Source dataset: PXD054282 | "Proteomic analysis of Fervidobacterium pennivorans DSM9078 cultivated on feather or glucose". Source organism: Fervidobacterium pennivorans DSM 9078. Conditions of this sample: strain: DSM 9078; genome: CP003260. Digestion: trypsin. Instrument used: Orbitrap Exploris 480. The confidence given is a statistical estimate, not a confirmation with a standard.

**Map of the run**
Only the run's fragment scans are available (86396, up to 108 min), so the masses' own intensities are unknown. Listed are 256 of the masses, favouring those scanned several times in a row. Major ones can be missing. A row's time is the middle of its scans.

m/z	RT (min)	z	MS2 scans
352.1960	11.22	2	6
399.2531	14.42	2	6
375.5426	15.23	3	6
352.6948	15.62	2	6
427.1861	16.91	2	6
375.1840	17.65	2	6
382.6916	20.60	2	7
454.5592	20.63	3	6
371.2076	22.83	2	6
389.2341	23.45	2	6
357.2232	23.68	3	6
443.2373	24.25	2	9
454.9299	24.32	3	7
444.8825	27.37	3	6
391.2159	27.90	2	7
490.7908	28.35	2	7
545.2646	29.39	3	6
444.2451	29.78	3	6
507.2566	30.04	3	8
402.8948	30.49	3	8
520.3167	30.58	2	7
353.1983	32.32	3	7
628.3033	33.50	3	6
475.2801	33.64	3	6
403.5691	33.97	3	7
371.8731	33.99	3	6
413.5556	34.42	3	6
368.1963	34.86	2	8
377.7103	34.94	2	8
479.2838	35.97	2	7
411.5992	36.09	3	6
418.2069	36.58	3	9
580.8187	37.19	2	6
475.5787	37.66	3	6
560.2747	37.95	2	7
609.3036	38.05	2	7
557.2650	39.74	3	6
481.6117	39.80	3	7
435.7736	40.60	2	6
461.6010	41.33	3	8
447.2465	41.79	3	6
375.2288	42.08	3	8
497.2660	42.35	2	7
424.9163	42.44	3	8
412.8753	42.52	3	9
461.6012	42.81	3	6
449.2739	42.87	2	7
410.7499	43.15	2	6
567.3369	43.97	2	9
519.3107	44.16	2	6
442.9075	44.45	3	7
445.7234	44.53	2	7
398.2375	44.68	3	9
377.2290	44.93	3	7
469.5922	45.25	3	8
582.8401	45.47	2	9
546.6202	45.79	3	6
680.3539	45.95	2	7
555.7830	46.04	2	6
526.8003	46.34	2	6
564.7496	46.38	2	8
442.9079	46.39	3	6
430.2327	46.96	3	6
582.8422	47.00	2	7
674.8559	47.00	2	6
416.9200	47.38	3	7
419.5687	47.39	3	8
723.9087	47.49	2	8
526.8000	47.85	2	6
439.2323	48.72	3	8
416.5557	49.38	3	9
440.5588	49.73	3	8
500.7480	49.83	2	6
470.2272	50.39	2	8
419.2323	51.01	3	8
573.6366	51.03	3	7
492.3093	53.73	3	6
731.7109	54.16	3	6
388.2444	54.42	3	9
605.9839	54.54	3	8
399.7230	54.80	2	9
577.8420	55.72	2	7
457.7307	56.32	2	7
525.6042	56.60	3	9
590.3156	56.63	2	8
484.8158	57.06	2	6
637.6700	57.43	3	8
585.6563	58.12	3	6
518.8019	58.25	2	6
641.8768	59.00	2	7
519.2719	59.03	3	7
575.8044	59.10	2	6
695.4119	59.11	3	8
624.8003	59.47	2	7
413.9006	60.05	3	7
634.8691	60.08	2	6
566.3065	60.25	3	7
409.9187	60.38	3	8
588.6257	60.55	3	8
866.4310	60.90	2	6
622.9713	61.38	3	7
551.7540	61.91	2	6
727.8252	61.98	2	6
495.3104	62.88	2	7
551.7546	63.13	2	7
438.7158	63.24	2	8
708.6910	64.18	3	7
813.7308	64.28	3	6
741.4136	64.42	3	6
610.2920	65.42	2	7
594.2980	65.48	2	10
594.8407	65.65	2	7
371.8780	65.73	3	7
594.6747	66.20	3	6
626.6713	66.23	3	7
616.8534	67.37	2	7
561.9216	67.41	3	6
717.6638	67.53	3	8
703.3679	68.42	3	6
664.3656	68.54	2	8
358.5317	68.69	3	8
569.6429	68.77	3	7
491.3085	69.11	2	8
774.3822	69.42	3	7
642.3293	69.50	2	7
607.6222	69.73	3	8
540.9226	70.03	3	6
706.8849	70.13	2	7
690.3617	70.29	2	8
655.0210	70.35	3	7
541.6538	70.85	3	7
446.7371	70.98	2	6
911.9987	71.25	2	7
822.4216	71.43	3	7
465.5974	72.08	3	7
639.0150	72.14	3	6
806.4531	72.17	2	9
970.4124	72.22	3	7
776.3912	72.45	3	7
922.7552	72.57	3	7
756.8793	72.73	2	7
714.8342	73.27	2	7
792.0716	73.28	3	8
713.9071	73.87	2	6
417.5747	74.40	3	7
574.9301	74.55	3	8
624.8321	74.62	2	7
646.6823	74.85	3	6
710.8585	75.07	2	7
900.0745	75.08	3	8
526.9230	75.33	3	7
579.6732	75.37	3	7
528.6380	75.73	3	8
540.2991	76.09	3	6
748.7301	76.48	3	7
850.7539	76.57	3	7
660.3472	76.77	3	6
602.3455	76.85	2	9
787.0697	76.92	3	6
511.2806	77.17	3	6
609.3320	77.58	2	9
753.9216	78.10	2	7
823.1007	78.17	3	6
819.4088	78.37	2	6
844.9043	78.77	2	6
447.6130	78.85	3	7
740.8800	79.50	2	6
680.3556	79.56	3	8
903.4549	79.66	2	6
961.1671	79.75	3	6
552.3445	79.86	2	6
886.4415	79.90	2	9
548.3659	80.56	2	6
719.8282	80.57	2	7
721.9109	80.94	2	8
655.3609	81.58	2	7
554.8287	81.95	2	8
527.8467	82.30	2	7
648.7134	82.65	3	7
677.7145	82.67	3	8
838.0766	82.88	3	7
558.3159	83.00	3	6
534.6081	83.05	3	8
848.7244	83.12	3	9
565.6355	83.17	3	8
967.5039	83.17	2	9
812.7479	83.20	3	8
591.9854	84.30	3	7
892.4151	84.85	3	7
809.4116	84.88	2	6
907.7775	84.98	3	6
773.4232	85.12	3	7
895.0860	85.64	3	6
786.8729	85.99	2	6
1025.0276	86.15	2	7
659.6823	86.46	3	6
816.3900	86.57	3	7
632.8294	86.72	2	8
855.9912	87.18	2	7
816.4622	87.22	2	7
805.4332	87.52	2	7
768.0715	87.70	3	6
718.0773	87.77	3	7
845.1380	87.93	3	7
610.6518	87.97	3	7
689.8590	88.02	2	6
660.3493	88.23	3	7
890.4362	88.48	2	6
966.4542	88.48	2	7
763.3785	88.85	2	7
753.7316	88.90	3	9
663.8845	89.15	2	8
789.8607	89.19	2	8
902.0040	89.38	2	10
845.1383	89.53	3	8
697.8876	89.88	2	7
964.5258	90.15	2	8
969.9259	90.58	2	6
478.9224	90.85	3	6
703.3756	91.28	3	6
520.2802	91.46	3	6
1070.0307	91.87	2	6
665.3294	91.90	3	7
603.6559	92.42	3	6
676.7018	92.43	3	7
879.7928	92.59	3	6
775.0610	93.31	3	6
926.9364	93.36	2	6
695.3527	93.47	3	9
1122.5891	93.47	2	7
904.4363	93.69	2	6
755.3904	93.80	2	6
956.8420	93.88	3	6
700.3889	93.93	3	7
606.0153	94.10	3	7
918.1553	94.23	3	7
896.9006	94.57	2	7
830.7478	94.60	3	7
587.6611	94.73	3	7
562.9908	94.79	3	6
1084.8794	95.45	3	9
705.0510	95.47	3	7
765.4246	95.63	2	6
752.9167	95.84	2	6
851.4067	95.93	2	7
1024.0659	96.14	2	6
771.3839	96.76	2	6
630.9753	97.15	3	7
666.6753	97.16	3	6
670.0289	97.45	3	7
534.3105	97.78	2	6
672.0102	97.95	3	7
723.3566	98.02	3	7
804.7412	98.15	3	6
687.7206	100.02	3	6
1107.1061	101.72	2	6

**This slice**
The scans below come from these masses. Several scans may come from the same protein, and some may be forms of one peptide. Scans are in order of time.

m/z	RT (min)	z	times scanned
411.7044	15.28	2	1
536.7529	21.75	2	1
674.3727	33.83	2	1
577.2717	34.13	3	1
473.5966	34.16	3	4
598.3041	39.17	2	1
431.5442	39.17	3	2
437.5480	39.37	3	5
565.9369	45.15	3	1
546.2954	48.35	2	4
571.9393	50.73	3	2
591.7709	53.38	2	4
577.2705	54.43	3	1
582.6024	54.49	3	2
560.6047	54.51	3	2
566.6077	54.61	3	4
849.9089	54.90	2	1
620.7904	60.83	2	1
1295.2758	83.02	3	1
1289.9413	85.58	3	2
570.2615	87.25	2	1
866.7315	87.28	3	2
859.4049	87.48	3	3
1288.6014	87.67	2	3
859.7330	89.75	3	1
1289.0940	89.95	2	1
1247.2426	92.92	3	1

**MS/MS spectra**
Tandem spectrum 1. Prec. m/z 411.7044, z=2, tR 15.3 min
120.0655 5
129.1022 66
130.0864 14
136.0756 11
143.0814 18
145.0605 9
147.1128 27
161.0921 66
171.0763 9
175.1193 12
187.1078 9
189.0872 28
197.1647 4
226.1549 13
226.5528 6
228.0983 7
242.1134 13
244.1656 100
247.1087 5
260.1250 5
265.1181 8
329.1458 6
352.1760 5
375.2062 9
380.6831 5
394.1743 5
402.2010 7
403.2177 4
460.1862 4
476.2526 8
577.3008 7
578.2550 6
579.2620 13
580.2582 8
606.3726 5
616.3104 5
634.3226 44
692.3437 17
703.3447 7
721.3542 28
Shortlist:
* TSGTTMPK - high
Ions assigned: 147.1128 y1; 244.1656 y2; 375.2062 y3; 476.2526 y4; 577.3008 y5; 634.3226 y6; 721.3542 y7; 189.0872 b2; 129.1022 y1-H2O; 130.0864 y1-NH3; 226.1549 y2-H2O; 616.3104 y6-H2O; 703.3447 y7-H2O; 352.1760 y7-H2O++; 171.0763 b2-H2O; 228.0983 b3-H2O; 329.1458 b4-H2O; 161.0921 a2; 145.0605 int(SG); 242.1134 int(GTT-H2O); 260.1250 int(GTT)

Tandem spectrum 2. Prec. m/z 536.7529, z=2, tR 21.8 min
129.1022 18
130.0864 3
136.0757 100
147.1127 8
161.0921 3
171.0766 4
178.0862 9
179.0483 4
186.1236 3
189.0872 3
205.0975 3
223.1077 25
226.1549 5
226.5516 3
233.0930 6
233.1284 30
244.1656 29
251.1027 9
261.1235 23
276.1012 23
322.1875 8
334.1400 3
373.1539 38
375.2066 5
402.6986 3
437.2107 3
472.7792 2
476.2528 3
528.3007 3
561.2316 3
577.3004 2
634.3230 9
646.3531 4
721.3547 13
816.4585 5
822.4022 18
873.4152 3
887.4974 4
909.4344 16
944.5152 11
Against scan 1, the neutral mass is about 250.10 Da heavier. The peaks in common include that scan's y1, y2, y3, y4, y5, y6 and y7.
Shortlist:
* YSTSGTTMPK - high
Ions assigned: 147.1127 y1; 244.1656 y2; 375.2066 y3; 476.2528 y4; 577.3004 y5; 634.3230 y6; 721.3547 y7; 822.4022 y8; 909.4344 y9; 251.1027 b2; 129.1022 y1-H2O; 130.0864 y1-NH3; 226.1549 y2-H2O; 402.6986 y8-H2O++; 233.0930 b2-H2O; 334.1400 b3-H2O; 223.1077 a2; 161.0921 int(ST-CO); 171.0766 int(ST-H2O); 189.0872 int(ST); 136.0757 imm. Y

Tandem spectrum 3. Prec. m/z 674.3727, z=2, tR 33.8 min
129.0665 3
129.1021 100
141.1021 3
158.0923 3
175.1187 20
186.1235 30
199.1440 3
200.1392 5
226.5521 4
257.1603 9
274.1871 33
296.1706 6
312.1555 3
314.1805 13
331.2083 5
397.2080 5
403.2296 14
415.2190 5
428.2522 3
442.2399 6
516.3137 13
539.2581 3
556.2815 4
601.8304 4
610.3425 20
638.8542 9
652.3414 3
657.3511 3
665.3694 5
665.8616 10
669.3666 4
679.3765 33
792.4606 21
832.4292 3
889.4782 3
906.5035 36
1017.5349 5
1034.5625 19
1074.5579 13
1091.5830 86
Shortlist:
* AGKGQNLYIEVR - high
Ions assigned: 175.1187 y1; 274.1871 y2; 403.2296 y3; 516.3137 y4; 679.3765 y5; 792.4606 y6; 906.5035 y7; 1034.5625 y8; 1091.5830 y9; 610.3425 y10++; 638.8542 y11++; 129.0665 b2; 257.1603 b3; 314.1805 b4; 442.2399 b5; 556.2815 b6; 669.3666 b7; 832.4292 b8; 1074.5579 b10; 158.0923 y1-NH3; 889.4782 y7-NH3; 1017.5349 y8-NH3; 601.8304 y10-NH3++; 296.1706 b4-H2O; 539.2581 b6-NH3; 652.3414 b7-NH3; 665.3694 prec-H2O++; 665.8616 prec-NH3++; 186.1235 int(GK)

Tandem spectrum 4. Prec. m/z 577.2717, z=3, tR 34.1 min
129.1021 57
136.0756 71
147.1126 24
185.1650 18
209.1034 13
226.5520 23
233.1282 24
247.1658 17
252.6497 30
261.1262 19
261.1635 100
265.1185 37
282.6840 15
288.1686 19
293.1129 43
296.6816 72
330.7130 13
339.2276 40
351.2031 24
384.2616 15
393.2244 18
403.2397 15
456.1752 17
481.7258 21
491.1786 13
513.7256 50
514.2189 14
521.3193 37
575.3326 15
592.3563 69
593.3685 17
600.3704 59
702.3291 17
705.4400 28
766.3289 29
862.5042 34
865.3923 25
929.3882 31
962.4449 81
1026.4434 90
Shortlist: no reliable match

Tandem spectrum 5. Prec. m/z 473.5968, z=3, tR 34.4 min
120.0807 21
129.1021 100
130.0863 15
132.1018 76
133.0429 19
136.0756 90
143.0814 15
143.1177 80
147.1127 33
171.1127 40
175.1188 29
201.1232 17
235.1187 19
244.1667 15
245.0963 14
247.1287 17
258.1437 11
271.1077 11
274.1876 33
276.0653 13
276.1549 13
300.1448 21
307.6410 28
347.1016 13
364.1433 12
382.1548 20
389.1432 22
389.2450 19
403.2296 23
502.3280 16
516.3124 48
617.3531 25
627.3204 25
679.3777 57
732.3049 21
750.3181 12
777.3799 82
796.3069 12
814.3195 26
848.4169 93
Compared with scan 3, this peptide measures about 71.04 Da heavier. Recurring here: that scan's y1, y2, y3, y4 and y5. Shifted by that mass: that scan's b6 to 627.3204 (b7 here).
Shortlist:
* AAGKGQNLYIEVR - high
Ions assigned: 175.1188 y1; 274.1876 y2; 403.2296 y3; 516.3124 y4; 679.3777 y5; 143.0814 b2; 627.3204 b7; 136.0756 imm. Y

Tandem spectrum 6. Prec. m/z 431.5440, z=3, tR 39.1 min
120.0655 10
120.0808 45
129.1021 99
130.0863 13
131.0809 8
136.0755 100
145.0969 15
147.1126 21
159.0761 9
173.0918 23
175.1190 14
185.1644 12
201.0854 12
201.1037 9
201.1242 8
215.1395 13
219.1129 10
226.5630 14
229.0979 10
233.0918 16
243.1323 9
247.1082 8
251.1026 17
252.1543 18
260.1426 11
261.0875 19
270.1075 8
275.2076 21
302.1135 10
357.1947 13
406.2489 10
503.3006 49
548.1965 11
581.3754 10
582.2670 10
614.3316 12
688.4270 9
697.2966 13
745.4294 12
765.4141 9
Shortlist:
* D[Dehydrated]YSAELEPMKK - medium
* DYS[Dehydrated]AELEPMKK - very low
* DYSAE[Dehydrated]LEPMKK - very low
Positional isomers that this scan does not fully resolve.
Ions assigned (first sequence): 147.1126 y1; 275.2076 y2; 406.2489 y3; 503.3006 y4; 252.1543 y4++; 745.4294 y6; 261.0875 b2; 548.1965 b5; 129.1021 y1-H2O; 130.0863 y1-NH3; 614.3316 y5-H2O; 233.0918 a2; 131.0809 int(SA-CO); 159.0761 int(SA); 173.0918 int(AE-CO); 201.0854 int(AE); 215.1395 int(EL-CO); 243.1323 int(EL); 251.1026 int(YS); 260.1426 int(MK); 357.1947 int(PMK); 136.0755 imm. Y

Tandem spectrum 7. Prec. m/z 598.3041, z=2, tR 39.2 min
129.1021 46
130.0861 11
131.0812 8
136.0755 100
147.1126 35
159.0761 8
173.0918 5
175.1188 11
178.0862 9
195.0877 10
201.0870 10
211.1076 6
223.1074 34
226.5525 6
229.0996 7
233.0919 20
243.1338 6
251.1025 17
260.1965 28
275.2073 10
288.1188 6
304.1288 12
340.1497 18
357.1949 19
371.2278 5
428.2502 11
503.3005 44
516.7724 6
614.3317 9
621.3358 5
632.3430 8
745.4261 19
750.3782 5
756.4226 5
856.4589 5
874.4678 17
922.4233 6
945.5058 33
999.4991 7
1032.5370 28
Shortlist:
* YSAELEPMKK - high
Ions assigned: 147.1126 y1; 275.2073 y2; 503.3005 y4; 632.3430 y5; 745.4261 y6; 874.4678 y7; 945.5058 y8; 1032.5370 y9; 516.7724 y9++; 251.1025 b2; 129.1021 y1-H2O; 130.0861 y1-NH3; 614.3317 y5-H2O; 856.4589 y7-H2O; 233.0919 b2-H2O; 304.1288 b3-H2O; 223.1074 a2; 131.0812 int(SA-CO); 159.0761 int(SA); 173.0918 int(AE-CO); 201.0870 int(AE); 229.0996 int(PM); 243.1338 int(EL); 288.1188 int(SAE); 357.1949 int(PMK); 136.0755 imm. Y

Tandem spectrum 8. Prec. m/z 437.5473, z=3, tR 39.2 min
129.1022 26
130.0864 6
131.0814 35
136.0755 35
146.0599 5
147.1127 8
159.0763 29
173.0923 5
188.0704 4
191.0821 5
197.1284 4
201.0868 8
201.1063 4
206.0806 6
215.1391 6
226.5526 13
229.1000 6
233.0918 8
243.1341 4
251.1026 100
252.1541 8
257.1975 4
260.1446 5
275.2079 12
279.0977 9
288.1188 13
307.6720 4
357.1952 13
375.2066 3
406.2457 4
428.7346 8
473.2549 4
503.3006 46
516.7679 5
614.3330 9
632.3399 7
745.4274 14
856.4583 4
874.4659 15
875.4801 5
Relative to scan 7, the neutral mass is about 115.03 Da heavier. Shared peaks include that scan's y1, y2, y4, y5, y6, y7 and y9++.
Shortlist:
* DYSAELEPMKK - high
Ions assigned: 147.1127 y1; 275.2079 y2; 406.2457 y3; 503.3006 y4; 252.1541 y4++; 632.3399 y5; 745.4274 y6; 874.4659 y7; 473.2549 y8++; 516.7679 y9++; 279.0977 b2; 129.1022 y1-H2O; 130.0864 y1-NH3; 257.1975 y2-H2O; 614.3330 y5-H2O; 307.6720 y5-H2O++; 856.4583 y7-H2O; 428.7346 y7-H2O++; 251.1026 a2; 131.0814 int(SA-CO); 159.0763 int(SA); 173.0923 int(AE-CO); 201.0868 int(AE); 201.1063 int(PM-CO); 215.1391 int(EL-CO); 229.1000 int(PM); 243.1341 int(EL); 260.1446 int(MK); 288.1188 int(SAE); 357.1952 int(PMK); 136.0755 imm. Y

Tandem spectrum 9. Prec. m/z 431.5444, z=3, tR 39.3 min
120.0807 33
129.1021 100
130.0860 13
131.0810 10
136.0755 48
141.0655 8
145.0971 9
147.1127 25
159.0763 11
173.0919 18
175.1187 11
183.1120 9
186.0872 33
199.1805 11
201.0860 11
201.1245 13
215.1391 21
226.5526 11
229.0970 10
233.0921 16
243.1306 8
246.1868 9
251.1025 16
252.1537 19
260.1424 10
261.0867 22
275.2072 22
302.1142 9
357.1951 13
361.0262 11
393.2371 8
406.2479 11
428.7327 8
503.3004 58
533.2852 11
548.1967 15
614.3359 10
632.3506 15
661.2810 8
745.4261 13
Compared with scan 8, the neutral mass is about 18.01 Da lighter. Shared peaks include scan 8's y1, y2, y3, y4, y4++ and y6. Shifted by that mass: that scan's b2 to 261.0867.
Shortlist:
* D[Dehydrated]YSAELEPMKK - low
* DYSAE[Dehydrated]LEPMKK - very low
Positional isomers that this scan does not fully resolve.
Ions assigned (first sequence): 147.1127 y1; 275.2072 y2; 406.2479 y3; 503.3004 y4; 252.1537 y4++; 745.4261 y6; 261.0867 b2; 548.1967 b5; 661.2810 b6; 129.1021 y1-H2O; 130.0860 y1-NH3; 614.3359 y5-H2O; 428.7327 y7-H2O++; 233.0921 a2; 131.0810 int(SA-CO); 141.0655 int(SA-H2O); 159.0763 int(SA); 173.0919 int(AE-CO); 201.0860 int(AE); 251.1025 int(YS); 260.1424 int(MK); 357.1951 int(PMK); 136.0755 imm. Y

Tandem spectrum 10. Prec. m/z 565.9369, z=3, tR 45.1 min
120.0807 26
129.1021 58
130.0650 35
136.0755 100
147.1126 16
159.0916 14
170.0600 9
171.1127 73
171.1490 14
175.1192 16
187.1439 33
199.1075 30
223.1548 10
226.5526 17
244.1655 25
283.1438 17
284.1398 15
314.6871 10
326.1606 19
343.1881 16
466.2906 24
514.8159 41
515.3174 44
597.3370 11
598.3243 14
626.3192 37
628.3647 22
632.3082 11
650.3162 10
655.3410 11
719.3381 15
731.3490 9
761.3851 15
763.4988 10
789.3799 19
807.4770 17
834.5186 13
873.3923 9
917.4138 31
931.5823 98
Shortlist:
* WRPWYSTS[Dehydrated]GTTM[Oxidation]PK - low
* WRPWYSTSGT[Dehydrated]TM[Oxidation]PK - very low
* WRPWYSTSGTT[Dehydrated]M[Oxidation]PK - very low
* WRPWYST[Dehydrated]SGTTM[Oxidation]PK - very low
Positional isomers that this scan does not fully resolve.
Ions assigned (first sequence): 147.1126 y1; 244.1655 y2; 650.3162 y6; 719.3381 y7; 343.1881 b2; 626.3192 b4; 789.3799 b5; 129.1021 y1-H2O; 632.3082 y6-H2O; 655.3410 y7-CH4SO; 326.1606 b2-NH3; 598.3243 a4; 761.3851 a5; 136.0755 imm. Y; 159.0916 imm. W

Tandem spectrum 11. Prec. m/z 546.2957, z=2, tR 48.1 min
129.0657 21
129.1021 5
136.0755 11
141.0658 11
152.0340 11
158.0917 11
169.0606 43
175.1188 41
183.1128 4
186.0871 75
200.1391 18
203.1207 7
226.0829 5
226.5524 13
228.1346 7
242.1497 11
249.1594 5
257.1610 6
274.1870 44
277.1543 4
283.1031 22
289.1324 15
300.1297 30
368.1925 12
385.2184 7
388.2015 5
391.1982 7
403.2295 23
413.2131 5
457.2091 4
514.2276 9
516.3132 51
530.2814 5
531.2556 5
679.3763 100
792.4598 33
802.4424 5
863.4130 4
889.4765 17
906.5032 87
Relative to scan 3, the neutral mass is about 256.15 Da lighter. The peaks in common include that scan's y1, y2, y3, y4, y5, y6 and y7. Moved by the same mass: that scan's b5 to 186.0871 (b2 here), b6 to 300.1297 (b3 here), b7 to 413.2131 (b4 here).
Shortlist:
* GQNLYIEVR - high
Ions assigned: 175.1188 y1; 274.1870 y2; 403.2295 y3; 516.3132 y4; 679.3763 y5; 792.4598 y6; 906.5032 y7; 186.0871 b2; 300.1297 b3; 413.2131 b4; 257.1610 y2-NH3; 385.2184 y3-H2O; 889.4765 y7-NH3; 169.0606 b2-NH3; 283.1031 b3-NH3; 158.0917 a2; 200.1391 int(NL-CO); 228.1346 int(NL); 249.1594 int(LY-CO); 277.1543 int(LY); 391.1982 int(NLY); 136.0755 imm. Y

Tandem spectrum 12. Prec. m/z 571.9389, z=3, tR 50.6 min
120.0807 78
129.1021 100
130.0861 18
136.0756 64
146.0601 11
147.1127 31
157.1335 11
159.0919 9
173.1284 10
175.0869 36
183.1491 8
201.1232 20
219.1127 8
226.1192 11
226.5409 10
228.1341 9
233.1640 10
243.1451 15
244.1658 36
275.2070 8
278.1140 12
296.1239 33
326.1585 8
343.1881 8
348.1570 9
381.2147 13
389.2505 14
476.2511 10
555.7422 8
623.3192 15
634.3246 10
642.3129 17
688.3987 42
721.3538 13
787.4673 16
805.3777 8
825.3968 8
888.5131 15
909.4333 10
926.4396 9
Against scan 2, this peptide measures about 641.30 Da heavier. Shared peaks include that scan's y1, y2, y4, y6, y7 and y9.
Shortlist:
* WRPW[Oxidation]YSTSGTTMPK - medium
Ions assigned: 147.1127 y1; 244.1658 y2; 476.2511 y4; 634.3246 y6; 721.3538 y7; 909.4333 y9; 343.1881 b2; 642.3129 b4; 805.3777 b5; 129.1021 y1-H2O; 130.0861 y1-NH3; 326.1585 b2-NH3; 136.0756 imm. Y; 159.0919 imm. W

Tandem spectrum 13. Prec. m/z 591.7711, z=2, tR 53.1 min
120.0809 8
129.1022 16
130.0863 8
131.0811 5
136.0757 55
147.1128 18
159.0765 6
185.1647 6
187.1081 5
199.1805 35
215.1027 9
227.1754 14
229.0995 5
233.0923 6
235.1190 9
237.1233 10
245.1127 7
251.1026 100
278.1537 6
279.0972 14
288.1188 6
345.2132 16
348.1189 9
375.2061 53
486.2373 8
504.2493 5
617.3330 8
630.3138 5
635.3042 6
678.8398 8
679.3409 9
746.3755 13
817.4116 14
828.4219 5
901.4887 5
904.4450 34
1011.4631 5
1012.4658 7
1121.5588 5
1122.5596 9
Against scan 8, the neutral mass is about 128.09 Da lighter. Recurring here: scan 8's b2 and y1. Shifted by that mass: scan 8's y3 to 278.1537 (y2 here), y4 to 375.2061 (y3 here), y5 to 504.2493 (y4 here), y6 to 617.3330 (y5 here), y7 to 746.3755 (y6 here).
Shortlist:
* DYSAELEPMK - high
Ions assigned: 147.1128 y1; 278.1537 y2; 375.2061 y3; 504.2493 y4; 617.3330 y5; 746.3755 y6; 817.4116 y7; 904.4450 y8; 279.0972 b2; 129.1022 y1-H2O; 130.0863 y1-NH3; 486.2373 y4-H2O; 348.1189 b3-H2O; 251.1026 a2; 131.0811 int(SA-CO); 159.0765 int(SA); 229.0995 int(PM); 288.1188 int(SAE); 136.0757 imm. Y

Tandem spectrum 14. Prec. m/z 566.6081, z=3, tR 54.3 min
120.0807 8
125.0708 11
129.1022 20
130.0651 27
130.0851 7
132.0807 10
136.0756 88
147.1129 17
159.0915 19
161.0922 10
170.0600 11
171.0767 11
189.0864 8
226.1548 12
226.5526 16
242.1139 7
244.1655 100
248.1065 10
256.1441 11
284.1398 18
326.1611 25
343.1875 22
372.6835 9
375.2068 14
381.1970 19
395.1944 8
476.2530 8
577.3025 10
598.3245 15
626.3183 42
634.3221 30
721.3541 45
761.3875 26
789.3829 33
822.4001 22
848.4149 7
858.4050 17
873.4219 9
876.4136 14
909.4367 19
Relative to scan 2, this peptide measures about 625.31 Da heavier. Shared peaks include scan 2's y2, y3, y4, y5, y6, y7, y8 and y9. Moved by the same mass: scan 2's b2 to 876.4136 (b6 here).
Shortlist:
* WRPWYSTSGTTMPK - high
Ions assigned: 147.1129 y1; 244.1655 y2; 375.2068 y3; 476.2530 y4; 577.3025 y5; 634.3221 y6; 721.3541 y7; 822.4001 y8; 909.4367 y9; 343.1875 b2; 626.3183 b4; 789.3829 b5; 395.1944 b5++; 876.4136 b6; 129.1022 y1-H2O; 130.0851 y1-NH3; 226.1548 y2-H2O; 326.1611 b2-NH3; 858.4050 b6-H2O; 598.3245 a4; 761.3875 a5; 848.4149 a6; 161.0922 int(ST-CO); 171.0767 int(ST-H2O); 189.0864 int(ST); 256.1441 int(PW-CO); 284.1398 int(PW); 136.0756 imm. Y; 159.0915 imm. W

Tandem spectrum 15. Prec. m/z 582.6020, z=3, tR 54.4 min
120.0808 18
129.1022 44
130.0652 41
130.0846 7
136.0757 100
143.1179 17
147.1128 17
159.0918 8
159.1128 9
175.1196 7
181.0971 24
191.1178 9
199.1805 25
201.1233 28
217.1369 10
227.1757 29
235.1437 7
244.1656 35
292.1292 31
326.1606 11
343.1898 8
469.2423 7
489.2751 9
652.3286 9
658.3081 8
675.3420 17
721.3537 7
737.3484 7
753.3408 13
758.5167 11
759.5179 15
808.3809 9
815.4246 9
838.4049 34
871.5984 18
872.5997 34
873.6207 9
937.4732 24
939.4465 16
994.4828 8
Shortlist:
* WRPW[Dioxidation]YSTSGTTM[Oxidation]PK - low
Ions assigned: 147.1128 y1; 244.1656 y2; 737.3484 y7; 838.4049 y8; 343.1898 b2; 658.3081 b4; 129.1022 y1-H2O; 130.0846 y1-NH3; 326.1606 b2-NH3; 136.0757 imm. Y; 159.0918 imm. W

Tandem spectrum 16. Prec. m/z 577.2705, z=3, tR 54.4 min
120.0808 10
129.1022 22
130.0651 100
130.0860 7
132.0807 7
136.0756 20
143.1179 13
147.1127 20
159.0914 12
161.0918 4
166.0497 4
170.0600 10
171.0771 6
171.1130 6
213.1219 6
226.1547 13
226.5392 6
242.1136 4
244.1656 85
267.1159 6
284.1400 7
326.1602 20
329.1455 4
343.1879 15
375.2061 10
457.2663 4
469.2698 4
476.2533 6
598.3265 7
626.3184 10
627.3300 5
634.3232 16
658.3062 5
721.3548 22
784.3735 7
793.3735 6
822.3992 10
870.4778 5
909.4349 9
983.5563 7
Compared with scan 14, this peptide measures about 31.99 Da heavier. The peaks in common include that scan's y1, y2, y3, y4, y6, y7, y8 and y9. Shifted by that mass: scan 14's b4 to 658.3062.
Shortlist:
* WRPW[Dioxidation]YSTSGTTMPK - fairly high
Ions assigned: 147.1127 y1; 244.1656 y2; 375.2061 y3; 476.2533 y4; 634.3232 y6; 721.3548 y7; 822.3992 y8; 909.4349 y9; 343.1879 b2; 658.3062 b4; 129.1022 y1-H2O; 130.0860 y1-NH3; 226.1547 y2-H2O; 326.1602 b2-NH3; 136.0756 imm. Y; 159.0914 imm. W

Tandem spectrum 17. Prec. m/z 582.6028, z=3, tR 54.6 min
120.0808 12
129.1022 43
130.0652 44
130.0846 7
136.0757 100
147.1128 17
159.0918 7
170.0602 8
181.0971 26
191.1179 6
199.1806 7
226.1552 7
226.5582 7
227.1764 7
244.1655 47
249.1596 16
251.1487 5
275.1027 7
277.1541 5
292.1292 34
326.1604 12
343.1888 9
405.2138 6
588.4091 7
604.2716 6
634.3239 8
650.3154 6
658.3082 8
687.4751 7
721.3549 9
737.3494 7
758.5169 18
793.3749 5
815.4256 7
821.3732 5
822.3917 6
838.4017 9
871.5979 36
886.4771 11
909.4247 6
Compared with scan 16, this peptide measures about 16.00 Da heavier. Shared peaks include scan 16's b2, b4, y1 and y2. Shifted by that mass: that scan's y6 to 650.3154, y7 to 737.3494, y8 to 838.4017.
Shortlist:
* WRPW[Dioxidation]YSTSGTTM[Oxidation]PK - fairly high
Ions assigned: 147.1128 y1; 244.1655 y2; 650.3154 y6; 737.3494 y7; 838.4017 y8; 343.1888 b2; 658.3082 b4; 821.3732 b5; 129.1022 y1-H2O; 130.0846 y1-NH3; 226.1552 y2-H2O; 326.1604 b2-NH3; 793.3749 a5; 136.0757 imm. Y; 159.0918 imm. W

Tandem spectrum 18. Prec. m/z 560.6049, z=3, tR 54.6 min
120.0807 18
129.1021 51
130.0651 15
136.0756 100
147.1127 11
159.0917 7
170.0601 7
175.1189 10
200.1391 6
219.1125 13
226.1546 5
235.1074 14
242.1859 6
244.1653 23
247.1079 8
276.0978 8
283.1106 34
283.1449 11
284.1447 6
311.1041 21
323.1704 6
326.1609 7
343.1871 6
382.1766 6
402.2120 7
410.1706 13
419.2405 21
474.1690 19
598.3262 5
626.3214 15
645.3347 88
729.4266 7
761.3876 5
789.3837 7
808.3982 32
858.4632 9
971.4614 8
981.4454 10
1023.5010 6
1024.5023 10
Shortlist:
* WRPWYSTSGTT[Dehydrated]MPK - very low
* WRPWYSTSGT[Dehydrated]TMPK - very low
* WRPWYST[Dehydrated]SGTTMPK - very low
* WRPWYSTS[Dehydrated]GTTMPK - very low
Positional isomers that this scan does not fully resolve.
Ions assigned (first sequence): 147.1127 y1; 244.1653 y2; 343.1871 b2; 626.3214 b4; 789.3837 b5; 129.1021 y1-H2O; 226.1546 y2-H2O; 326.1609 b2-NH3; 598.3262 a4; 761.3876 a5; 136.0756 imm. Y; 159.0917 imm. W

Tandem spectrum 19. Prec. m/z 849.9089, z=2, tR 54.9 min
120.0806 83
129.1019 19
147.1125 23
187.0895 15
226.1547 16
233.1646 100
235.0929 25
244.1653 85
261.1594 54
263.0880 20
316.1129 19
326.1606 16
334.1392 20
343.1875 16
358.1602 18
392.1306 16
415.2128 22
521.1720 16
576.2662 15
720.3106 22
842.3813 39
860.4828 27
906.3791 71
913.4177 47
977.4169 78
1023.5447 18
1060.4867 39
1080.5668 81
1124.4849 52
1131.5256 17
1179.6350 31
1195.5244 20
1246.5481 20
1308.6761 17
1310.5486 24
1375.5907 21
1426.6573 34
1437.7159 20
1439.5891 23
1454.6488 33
Shortlist:
* WRPWYSTSGTTMPK with an M+1 precursor - low
Ions assigned: 147.1125 y1; 244.1653 y2; 343.1875 b2; 1454.6488 b12; 129.1019 y1-H2O; 226.1547 y2-H2O; 326.1606 b2-NH3; 1426.6573 a12

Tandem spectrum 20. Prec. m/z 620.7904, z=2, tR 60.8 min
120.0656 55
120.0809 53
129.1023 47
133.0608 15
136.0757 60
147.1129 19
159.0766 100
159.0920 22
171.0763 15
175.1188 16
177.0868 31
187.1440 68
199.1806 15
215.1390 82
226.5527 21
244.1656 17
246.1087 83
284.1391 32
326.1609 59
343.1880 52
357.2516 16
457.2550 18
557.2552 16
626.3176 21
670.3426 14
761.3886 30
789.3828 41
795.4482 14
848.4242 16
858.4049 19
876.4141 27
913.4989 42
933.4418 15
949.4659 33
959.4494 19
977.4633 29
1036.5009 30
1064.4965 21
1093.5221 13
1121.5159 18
Against scan 14, this peptide measures about 457.24 Da lighter. Recurring here: that scan's b2, b4, b5 and b6. Shifted by that mass: that scan's y5 to 120.0656 (y1 here), y6 to 177.0868 (y2 here).
Shortlist:
* WRPWYSTSGT - high
Ions assigned: 120.0656 y1; 177.0868 y2; 343.1880 b2; 626.3176 b4; 789.3828 b5; 876.4141 b6; 977.4633 b7; 1064.4965 b8; 1121.5159 b9; 159.0766 y2-H2O; 246.1087 y3-H2O; 326.1609 b2-NH3; 858.4049 b6-H2O; 959.4494 b7-H2O; 761.3886 a5; 848.4242 a6; 949.4659 a7; 1036.5009 a8; 1093.5221 a9; 284.1391 int(PW); 136.0757 imm. Y; 159.0920 imm. W

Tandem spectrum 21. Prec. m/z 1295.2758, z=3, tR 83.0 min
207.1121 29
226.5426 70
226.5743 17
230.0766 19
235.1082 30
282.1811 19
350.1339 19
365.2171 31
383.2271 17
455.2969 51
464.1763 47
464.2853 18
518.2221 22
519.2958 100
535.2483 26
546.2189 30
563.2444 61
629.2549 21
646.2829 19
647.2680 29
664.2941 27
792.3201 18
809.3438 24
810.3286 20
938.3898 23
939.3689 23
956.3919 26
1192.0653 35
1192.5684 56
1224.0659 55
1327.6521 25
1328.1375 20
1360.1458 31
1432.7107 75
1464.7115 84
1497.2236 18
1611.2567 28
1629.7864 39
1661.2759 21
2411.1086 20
Shortlist:
* SFDNVTYEPIATVPNTYYYYRDYSAELEPM[Oxidation]KK - fairly high
Ions assigned: 519.2958 y4; 1224.0659 y19++; 1464.7115 y24++; 1661.2759 y27++; 235.1082 b2; 350.1339 b3; 464.1763 b4; 563.2444 b5; 664.2941 b6; 956.3919 b8; 455.2969 y4-CH4SO; 1192.0653 y19-CH4SO++; 1432.7107 y24-CH4SO++; 546.2189 b5-NH3; 646.2829 b6-H2O; 647.2680 b6-NH3; 809.3438 b7-H2O; 810.3286 b7-NH3; 938.3898 b8-H2O; 939.3689 b8-NH3; 207.1121 a2; 535.2483 a5; 230.0766 int(DN); 282.1811 int(PIA); 383.2271 int(PIAT); 1192.5684 y19-CH4SO++ isotope

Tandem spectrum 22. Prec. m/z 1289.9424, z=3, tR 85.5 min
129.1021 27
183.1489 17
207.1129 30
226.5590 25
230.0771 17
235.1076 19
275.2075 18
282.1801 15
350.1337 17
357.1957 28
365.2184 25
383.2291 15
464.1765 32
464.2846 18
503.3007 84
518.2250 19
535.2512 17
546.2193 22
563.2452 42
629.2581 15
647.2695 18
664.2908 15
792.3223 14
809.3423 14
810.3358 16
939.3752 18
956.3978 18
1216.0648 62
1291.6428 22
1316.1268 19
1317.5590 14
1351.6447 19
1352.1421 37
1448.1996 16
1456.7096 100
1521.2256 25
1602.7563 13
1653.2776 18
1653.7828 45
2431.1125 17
Relative to scan 21, this peptide measures about 16.00 Da lighter. Recurring here: that scan's b2, b3, b4, b5, b6 and b8. Shifted by that mass, divided by the ion's charge: scan 21's y4 to 503.3007, y19++ to 1216.0648, y24++ to 1456.7096, y27++ to 1653.2776.
Shortlist:
* SFDNVTYEPIATVPNTYYYYRDYSAELEPMKK - fairly high
Ions assigned: 275.2075 y2; 503.3007 y4; 2431.1125 y19; 1216.0648 y19++; 1316.1268 y21++; 1351.6447 y22++; 1456.7096 y24++; 1521.2256 y25++; 1602.7563 y26++; 1653.2776 y27++; 235.1076 b2; 350.1337 b3; 464.1765 b4; 563.2452 b5; 664.2908 b6; 956.3978 b8; 129.1021 y1-H2O; 1448.1996 y24-NH3++; 546.2193 b5-NH3; 647.2695 b6-NH3; 809.3423 b7-H2O; 810.3358 b7-NH3; 939.3752 b8-NH3; 207.1129 a2; 535.2512 a5; 230.0771 int(DN); 282.1801 int(PIA); 357.1957 int(PMK); 383.2291 int(PIAT); 1352.1421 y22++ isotope; 1653.7828 y27++ isotope

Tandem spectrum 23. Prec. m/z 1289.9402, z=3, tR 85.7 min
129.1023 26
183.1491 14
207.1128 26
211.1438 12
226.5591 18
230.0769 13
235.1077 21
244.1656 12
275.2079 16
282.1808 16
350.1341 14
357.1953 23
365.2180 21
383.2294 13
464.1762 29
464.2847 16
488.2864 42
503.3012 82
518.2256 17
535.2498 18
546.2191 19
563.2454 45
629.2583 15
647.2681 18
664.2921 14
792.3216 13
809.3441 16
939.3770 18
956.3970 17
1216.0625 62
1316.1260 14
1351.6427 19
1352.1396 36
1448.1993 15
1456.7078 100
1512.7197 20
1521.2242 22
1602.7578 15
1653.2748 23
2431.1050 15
Same precursor as scan 22 and at about the same time. Recurring here: that scan's y19, y19++, y21++, y22++, y24++, y25++, y26++ and y27++.
Shortlist:
* SFDNVTYEPIATVPNTYYYYRDYSAELEPMKK - fairly high
Ions assigned: 275.2079 y2; 503.3012 y4; 2431.1050 y19; 1216.0625 y19++; 1316.1260 y21++; 1351.6427 y22++; 1456.7078 y24++; 1521.2242 y25++; 1602.7578 y26++; 1653.2748 y27++; 235.1077 b2; 350.1341 b3; 464.1762 b4; 563.2454 b5; 664.2921 b6; 956.3970 b8; 129.1023 y1-H2O; 1448.1993 y24-NH3++; 1512.7197 y25-NH3++; 546.2191 b5-NH3; 647.2681 b6-NH3; 809.3441 b7-H2O; 939.3770 b8-NH3; 207.1128 a2; 535.2498 a5; 183.1491 int(PI-CO); 211.1438 int(PI); 230.0769 int(DN); 282.1808 int(PIA); 357.1953 int(PMK); 383.2294 int(PIAT); 1352.1396 y22++ isotope

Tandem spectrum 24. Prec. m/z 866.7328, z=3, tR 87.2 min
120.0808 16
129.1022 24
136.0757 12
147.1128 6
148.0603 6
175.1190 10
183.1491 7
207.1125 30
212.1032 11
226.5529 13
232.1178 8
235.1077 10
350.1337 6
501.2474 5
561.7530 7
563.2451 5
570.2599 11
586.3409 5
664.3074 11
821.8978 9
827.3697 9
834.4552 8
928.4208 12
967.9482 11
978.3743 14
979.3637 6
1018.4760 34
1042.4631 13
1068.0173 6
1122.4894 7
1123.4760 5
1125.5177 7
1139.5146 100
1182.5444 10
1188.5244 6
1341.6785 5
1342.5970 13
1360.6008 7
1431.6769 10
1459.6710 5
Relative to scan 23, the neutral mass is about 1269.62 Da lighter. Shared peaks include that scan's b2, b3 and b5. Moved by the same mass, divided by the ion's charge: that scan's y26++ to 967.9482 (y15++ here), y27++ to 1018.4760 (y16++ here).
Shortlist:
* SFDNVTYEPIATVPNTYYYYR and a sodium ion in place of a proton (+21.982 Da), position not fixed by the fragments - fairly high
Ions assigned: 175.1190 y1; 501.2474 y3; 664.3074 y4; 928.4208 y6; 1042.4631 y7; 1139.5146 y8; 570.2599 y8++; 967.9482 y15++; 1018.4760 y16++; 1068.0173 y17++; 1182.5444 y19++; 235.1077 b2; 350.1337 b3; 563.2451 b5; 978.3743 b8; 1188.5244 b10; 1360.6008 b12; 1459.6710 b13; 1122.4894 y8-NH3; 561.7530 y8-NH3++; 1342.5970 b12-H2O; 207.1125 a2; 1431.6769 a13; 212.1032 int(PN); 120.0808 imm. F; 136.0757 imm. Y

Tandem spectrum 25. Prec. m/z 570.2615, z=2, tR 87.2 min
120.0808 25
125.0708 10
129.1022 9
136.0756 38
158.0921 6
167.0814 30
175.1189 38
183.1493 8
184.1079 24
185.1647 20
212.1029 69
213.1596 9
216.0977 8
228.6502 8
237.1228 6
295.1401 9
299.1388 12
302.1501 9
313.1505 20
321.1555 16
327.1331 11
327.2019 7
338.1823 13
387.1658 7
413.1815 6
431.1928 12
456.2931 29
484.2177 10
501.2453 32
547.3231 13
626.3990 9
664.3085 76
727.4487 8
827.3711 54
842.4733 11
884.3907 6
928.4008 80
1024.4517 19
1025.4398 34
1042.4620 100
Against scan 24, the neutral mass is about 1458.67 Da lighter. Shared peaks include that scan's y1, y3, y4 and y7.
Shortlist:
* PNTYYYYR - high
Ions assigned: 175.1189 y1; 338.1823 y2; 501.2453 y3; 664.3085 y4; 827.3711 y5; 1042.4620 y7; 212.1029 b2; 313.1505 b3; 158.0921 y1-NH3; 321.1555 y2-NH3; 484.2177 y3-NH3; 1024.4517 y7-H2O; 1025.4398 y7-NH3; 295.1401 b3-H2O; 184.1079 a2; 216.0977 int(NT); 299.1388 int(YY-CO); 327.1331 int(YY); 136.0756 imm. Y

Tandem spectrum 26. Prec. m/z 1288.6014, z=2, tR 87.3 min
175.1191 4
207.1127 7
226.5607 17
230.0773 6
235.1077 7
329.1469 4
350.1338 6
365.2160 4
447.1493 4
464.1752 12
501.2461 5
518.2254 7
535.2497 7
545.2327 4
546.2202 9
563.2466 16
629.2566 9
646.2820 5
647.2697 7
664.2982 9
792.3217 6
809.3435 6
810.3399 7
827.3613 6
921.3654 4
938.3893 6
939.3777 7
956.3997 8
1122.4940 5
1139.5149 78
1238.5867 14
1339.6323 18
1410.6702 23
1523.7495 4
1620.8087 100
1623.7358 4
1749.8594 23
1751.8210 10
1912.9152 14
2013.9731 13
Against scan 24, the neutral mass is about 21.99 Da lighter. Shared peaks include scan 24's b2, b3, b5, y1, y3 and y8. Moved by the same mass: that scan's b8 to 956.3997.
Shortlist:
* SFDNVTYEPIATVPNTYYYYR - high
Ions assigned: 175.1191 y1; 501.2461 y3; 1139.5149 y8; 1238.5867 y9; 1339.6323 y10; 1410.6702 y11; 1523.7495 y12; 1620.8087 y13; 2013.9731 y16; 235.1077 b2; 350.1338 b3; 464.1752 b4; 563.2466 b5; 664.2982 b6; 827.3613 b7; 956.3997 b8; 1912.9152 b17; 1122.4940 y8-NH3; 447.1493 b4-NH3; 545.2327 b5-H2O; 546.2202 b5-NH3; 646.2820 b6-H2O; 647.2697 b6-NH3; 809.3435 b7-H2O; 938.3893 b8-H2O; 939.3777 b8-NH3; 207.1127 a2; 535.2497 a5; 230.0773 int(DN); 329.1469 int(DNV)

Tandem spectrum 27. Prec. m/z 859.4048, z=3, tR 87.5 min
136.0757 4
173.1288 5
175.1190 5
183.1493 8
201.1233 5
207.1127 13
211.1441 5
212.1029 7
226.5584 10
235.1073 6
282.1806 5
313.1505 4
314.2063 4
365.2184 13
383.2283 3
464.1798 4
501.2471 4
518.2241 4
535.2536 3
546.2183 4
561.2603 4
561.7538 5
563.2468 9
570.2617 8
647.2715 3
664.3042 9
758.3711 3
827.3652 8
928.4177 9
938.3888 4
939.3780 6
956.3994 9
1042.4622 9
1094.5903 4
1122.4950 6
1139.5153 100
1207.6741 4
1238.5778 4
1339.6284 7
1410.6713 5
Same neutral mass as scan 26, in a different charge state and at about the same time. Recurring here: that scan's b7, b8, y1, y3, y8, y9, y10 and y11.
Shortlist:
* SFDNVTYEPIATVPNTYYYYR - high
Ions assigned: 175.1190 y1; 501.2471 y3; 928.4177 y6; 1042.4622 y7; 1139.5153 y8; 570.2617 y8++; 1238.5778 y9; 1339.6284 y10; 1410.6713 y11; 235.1073 b2; 464.1798 b4; 563.2468 b5; 827.3652 b7; 956.3994 b8; 1122.4950 y8-NH3; 561.2603 y8-H2O++; 561.7538 y8-NH3++; 546.2183 b5-NH3; 647.2715 b6-NH3; 938.3888 b8-H2O; 939.3780 b8-NH3; 207.1127 a2; 535.2536 a5; 173.1288 int(VT-CO); 183.1493 int(PI-CO); 201.1233 int(VT); 211.1441 int(PI); 212.1029 int(PN); 282.1806 int(PIA); 313.1505 int(PNT); 383.2283 int(PIAT); 136.0757 imm. Y

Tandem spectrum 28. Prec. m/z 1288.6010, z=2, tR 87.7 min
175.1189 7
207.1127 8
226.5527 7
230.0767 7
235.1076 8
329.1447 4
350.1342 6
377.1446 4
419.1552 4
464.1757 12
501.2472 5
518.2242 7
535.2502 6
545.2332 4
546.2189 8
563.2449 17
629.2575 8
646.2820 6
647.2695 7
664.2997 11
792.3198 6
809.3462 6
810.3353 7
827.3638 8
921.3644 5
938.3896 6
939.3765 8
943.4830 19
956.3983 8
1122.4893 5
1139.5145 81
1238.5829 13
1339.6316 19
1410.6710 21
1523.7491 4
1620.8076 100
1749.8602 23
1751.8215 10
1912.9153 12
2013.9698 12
Same precursor as scan 26 and at about the same time. Recurring here: that scan's y3, y8, y9, y10, y11, y12, y13 and y16.
Shortlist:
* SFDNVTYEPIATVPNTYYYYR - high
Ions assigned: 175.1189 y1; 501.2472 y3; 1139.5145 y8; 1238.5829 y9; 1339.6316 y10; 1410.6710 y11; 1523.7491 y12; 1620.8076 y13; 2013.9698 y16; 235.1076 b2; 350.1342 b3; 464.1757 b4; 563.2449 b5; 664.2997 b6; 827.3638 b7; 956.3983 b8; 1912.9153 b17; 1122.4893 y8-NH3; 545.2332 b5-H2O; 546.2189 b5-NH3; 646.2820 b6-H2O; 647.2695 b6-NH3; 809.3462 b7-H2O; 810.3353 b7-NH3; 938.3896 b8-H2O; 939.3765 b8-NH3; 207.1127 a2; 535.2502 a5; 230.0767 int(DN); 329.1447 int(DNV); 377.1446 int(FDN)

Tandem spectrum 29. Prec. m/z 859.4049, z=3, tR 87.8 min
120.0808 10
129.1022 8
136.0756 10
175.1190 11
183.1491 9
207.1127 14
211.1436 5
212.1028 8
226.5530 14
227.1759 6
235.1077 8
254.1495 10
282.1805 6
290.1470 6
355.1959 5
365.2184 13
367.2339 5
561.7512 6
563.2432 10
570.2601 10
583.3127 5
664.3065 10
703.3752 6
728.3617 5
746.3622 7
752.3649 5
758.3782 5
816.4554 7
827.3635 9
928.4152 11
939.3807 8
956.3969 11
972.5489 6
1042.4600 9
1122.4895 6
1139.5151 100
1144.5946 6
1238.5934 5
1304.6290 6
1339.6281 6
The same precursor as scan 27 and at about the same time. Recurring here: that scan's b8, y1, y6, y7, y8, y8++, y9 and y10.
Shortlist:
* SFDNVTYEPIATVPNTYYYYR - high
Ions assigned: 175.1190 y1; 928.4152 y6; 1042.4600 y7; 1139.5151 y8; 570.2601 y8++; 1238.5934 y9; 1339.6281 y10; 235.1077 b2; 563.2432 b5; 827.3635 b7; 956.3969 b8; 1122.4895 y8-NH3; 561.7512 y8-NH3++; 939.3807 b8-NH3; 207.1127 a2; 183.1491 int(PI-CO); 211.1436 int(PI); 212.1028 int(PN); 282.1805 int(PIA); 120.0808 imm. F; 136.0756 imm. Y

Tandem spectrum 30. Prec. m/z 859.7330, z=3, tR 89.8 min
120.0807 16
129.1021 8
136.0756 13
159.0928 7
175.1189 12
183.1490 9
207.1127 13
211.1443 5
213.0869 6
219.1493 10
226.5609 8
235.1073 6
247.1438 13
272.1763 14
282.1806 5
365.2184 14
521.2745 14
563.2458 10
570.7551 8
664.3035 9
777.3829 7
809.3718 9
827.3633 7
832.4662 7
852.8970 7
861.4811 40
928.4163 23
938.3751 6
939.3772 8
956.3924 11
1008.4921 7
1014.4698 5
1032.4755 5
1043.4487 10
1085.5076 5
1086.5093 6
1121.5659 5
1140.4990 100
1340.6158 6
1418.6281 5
Against scan 29, the neutral mass is about 0.98 Da heavier. Shared peaks include scan 29's b2, b5, b7, b8, y1 and y6. Moved by the same mass, divided by the ion's charge: that scan's y7 to 1043.4487, y8 to 1140.4990, y8++ to 570.7551, y10 to 1340.6158.
Shortlist:
* SFDNVTYEPIATVPN[Deamidated]TYYYYR - high
Ions assigned: 175.1189 y1; 928.4163 y6; 1043.4487 y7; 1140.4990 y8; 570.7551 y8++; 1340.6158 y10; 235.1073 b2; 563.2458 b5; 827.3633 b7; 956.3924 b8; 939.3772 b8-NH3; 207.1127 a2; 183.1490 int(PI-CO); 211.1443 int(PI); 213.0869 int(PN[Deamidated]); 282.1806 int(PIA); 120.0807 imm. F; 136.0756 imm. Y

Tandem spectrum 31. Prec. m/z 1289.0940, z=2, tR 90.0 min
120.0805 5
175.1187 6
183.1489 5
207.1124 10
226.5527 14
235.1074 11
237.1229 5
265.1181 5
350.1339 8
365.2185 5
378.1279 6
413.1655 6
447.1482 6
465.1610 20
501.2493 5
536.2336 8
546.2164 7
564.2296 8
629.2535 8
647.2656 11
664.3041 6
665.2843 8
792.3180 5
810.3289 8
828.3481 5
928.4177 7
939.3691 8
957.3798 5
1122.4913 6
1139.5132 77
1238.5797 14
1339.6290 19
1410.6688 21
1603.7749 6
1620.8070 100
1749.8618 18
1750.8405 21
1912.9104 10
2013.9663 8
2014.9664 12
Same neutral mass as scan 30, at another charge and at about the same time. A modification may sit on another residue here, which would move the fragments between the two sites. The peaks in common include scan 30's b2, y1 and y6.
Shortlist:
* SFDN[Deamidated]VTYEPIATVPNTYYYYR - high
Ions assigned: 175.1187 y1; 501.2493 y3; 664.3041 y4; 928.4177 y6; 1139.5132 y8; 1410.6688 y11; 1620.8070 y13; 1749.8618 y14; 1912.9104 y15; 2013.9663 y16; 235.1074 b2; 350.1339 b3; 465.1610 b4; 564.2296 b5; 665.2843 b6; 828.3481 b7; 957.3798 b8; 1238.5797 b11; 1339.6290 b12; 1750.8405 b16; 1122.4913 y8-NH3; 1603.7749 y13-NH3; 447.1482 b4-H2O; 546.2164 b5-H2O; 647.2656 b6-H2O; 810.3289 b7-H2O; 939.3691 b8-H2O; 207.1124 a2; 536.2336 a5; 237.1229 int(TY-CO); 265.1181 int(TY); 378.1279 int(FDN[Deamidated]); 120.0805 imm. F; 2014.9664 y16 isotope

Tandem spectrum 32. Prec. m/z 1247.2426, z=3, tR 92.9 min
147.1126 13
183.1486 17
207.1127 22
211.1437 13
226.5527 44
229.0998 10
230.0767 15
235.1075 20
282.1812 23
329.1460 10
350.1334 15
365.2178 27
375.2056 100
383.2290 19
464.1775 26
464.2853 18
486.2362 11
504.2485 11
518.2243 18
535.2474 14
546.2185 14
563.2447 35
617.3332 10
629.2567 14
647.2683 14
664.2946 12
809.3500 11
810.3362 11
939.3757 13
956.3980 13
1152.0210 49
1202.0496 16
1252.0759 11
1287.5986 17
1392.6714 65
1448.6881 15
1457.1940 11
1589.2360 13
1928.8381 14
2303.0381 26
Relative to scan 23, the neutral mass is about 128.09 Da lighter. The peaks in common include scan 23's b2, b3, b4, b5, b6 and b8. Moved by the same mass, divided by the ion's charge: that scan's y2 to 147.1126 (y1 here), y4 to 375.2056 (y3 here), y19 to 2303.0381 (y18 here), y19++ to 1152.0210 (y18++ here), y21++ to 1252.0759 (y20++ here).
Shortlist:
* SFDNVTYEPIATVPNTYYYYRDYSAELEPMK - fairly high
Ions assigned: 147.1126 y1; 375.2056 y3; 504.2485 y4; 617.3332 y5; 2303.0381 y18; 1152.0210 y18++; 1252.0759 y20++; 1287.5986 y21++; 1392.6714 y23++; 1457.1940 y24++; 1589.2360 y26++; 235.1075 b2; 350.1334 b3; 464.1775 b4; 563.2447 b5; 664.2946 b6; 956.3980 b8; 486.2362 y4-H2O; 546.2185 b5-NH3; 647.2683 b6-NH3; 809.3500 b7-H2O; 810.3362 b7-NH3; 939.3757 b8-NH3; 207.1127 a2; 535.2474 a5; 183.1486 int(PI-CO); 211.1437 int(PI); 229.0998 int(PM); 230.0767 int(DN); 282.1812 int(PIA); 329.1460 int(DNV); 383.2290 int(PIAT)

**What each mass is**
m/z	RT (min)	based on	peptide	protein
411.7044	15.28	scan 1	TSGTTMPK	Uncharacterized protein (H9UD27)
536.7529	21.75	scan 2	YSTSGTTMPK	Uncharacterized protein (H9UD27)
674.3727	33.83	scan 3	AGKGQNLYIEVR	Uncharacterized protein (H9UD27)
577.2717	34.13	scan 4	unknown	-
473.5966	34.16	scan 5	AAGKGQNLYIEVR	Uncharacterized protein (H9UD27)
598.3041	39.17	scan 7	YSAELEPMKK	Uncharacterized protein (H9UD27)
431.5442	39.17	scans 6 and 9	D[Dehydrated]YSAELEPMKK (site uncertain)	Uncharacterized protein (H9UD27)
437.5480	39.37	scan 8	DYSAELEPMKK	Uncharacterized protein (H9UD27)
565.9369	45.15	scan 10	WRPWYSTS[Dehydrated]GTTM[Oxidation]PK (site uncertain)	Uncharacterized protein (H9UD27)
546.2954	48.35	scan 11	GQNLYIEVR	Uncharacterized protein (H9UD27)
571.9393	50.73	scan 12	WRPW[Oxidation]YSTSGTTMPK (uncertain)	Uncharacterized protein (H9UD27), if the peptide is right
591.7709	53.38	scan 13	DYSAELEPMK	Uncharacterized protein (H9UD27)
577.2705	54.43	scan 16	WRPW[Dioxidation]YSTSGTTMPK	Uncharacterized protein (H9UD27)
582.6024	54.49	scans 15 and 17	WRPW[Dioxidation]YSTSGTTM[Oxidation]PK	Uncharacterized protein (H9UD27)
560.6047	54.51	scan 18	WRPWYSTSGTT[Dehydrated]MPK (only a guess)	Uncharacterized protein (H9UD27), if the peptide is right
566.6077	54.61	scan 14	WRPWYSTSGTTMPK	Uncharacterized protein (H9UD27)
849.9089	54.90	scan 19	WRPWYSTSGTTMPK with an M+1 precursor (uncertain)	Uncharacterized protein (H9UD27), if the peptide is right
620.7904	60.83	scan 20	WRPWYSTSGT	Uncharacterized protein (H9UD27)
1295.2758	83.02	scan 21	SFDNVTYEPIATVPNTYYYYRDYSAELEPM[Oxidation]KK	Uncharacterized protein (H9UD27)
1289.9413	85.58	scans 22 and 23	SFDNVTYEPIATVPNTYYYYRDYSAELEPMKK	Uncharacterized protein (H9UD27)
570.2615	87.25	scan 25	PNTYYYYR	Uncharacterized protein (H9UD27)
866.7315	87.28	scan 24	SFDNVTYEPIATVPNTYYYYR plus a sodium ion in place of a proton (+21.982 Da), site not determined	Uncharacterized protein (H9UD27)
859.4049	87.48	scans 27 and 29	SFDNVTYEPIATVPNTYYYYR	Uncharacterized protein (H9UD27)
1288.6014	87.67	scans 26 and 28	SFDNVTYEPIATVPNTYYYYR	Uncharacterized protein (H9UD27)
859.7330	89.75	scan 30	SFDNVTYEPIATVPN[Deamidated]TYYYYR	Uncharacterized protein (H9UD27)
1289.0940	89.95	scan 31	SFDN[Deamidated]VTYEPIATVPNTYYYYR	Uncharacterized protein (H9UD27)
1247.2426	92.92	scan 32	SFDNVTYEPIATVPNTYYYYRDYSAELEPMK	Uncharacterized protein (H9UD27)

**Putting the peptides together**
- Scans 1, 2, 3, 5, 6, 7, 8, 9, 10, 11, 13, 14, 16, 17, 20, 21, 22, 23, 24, 25, 26, 27, 28, 29, 30, 31 and 32: 14 peptides of Uncharacterized protein (Ferpe_1343, H9UD27). These scans cover residues 552-578 and 585-616 of its 804 residues. Scans 12, 15, 18 and 19 may belong here too.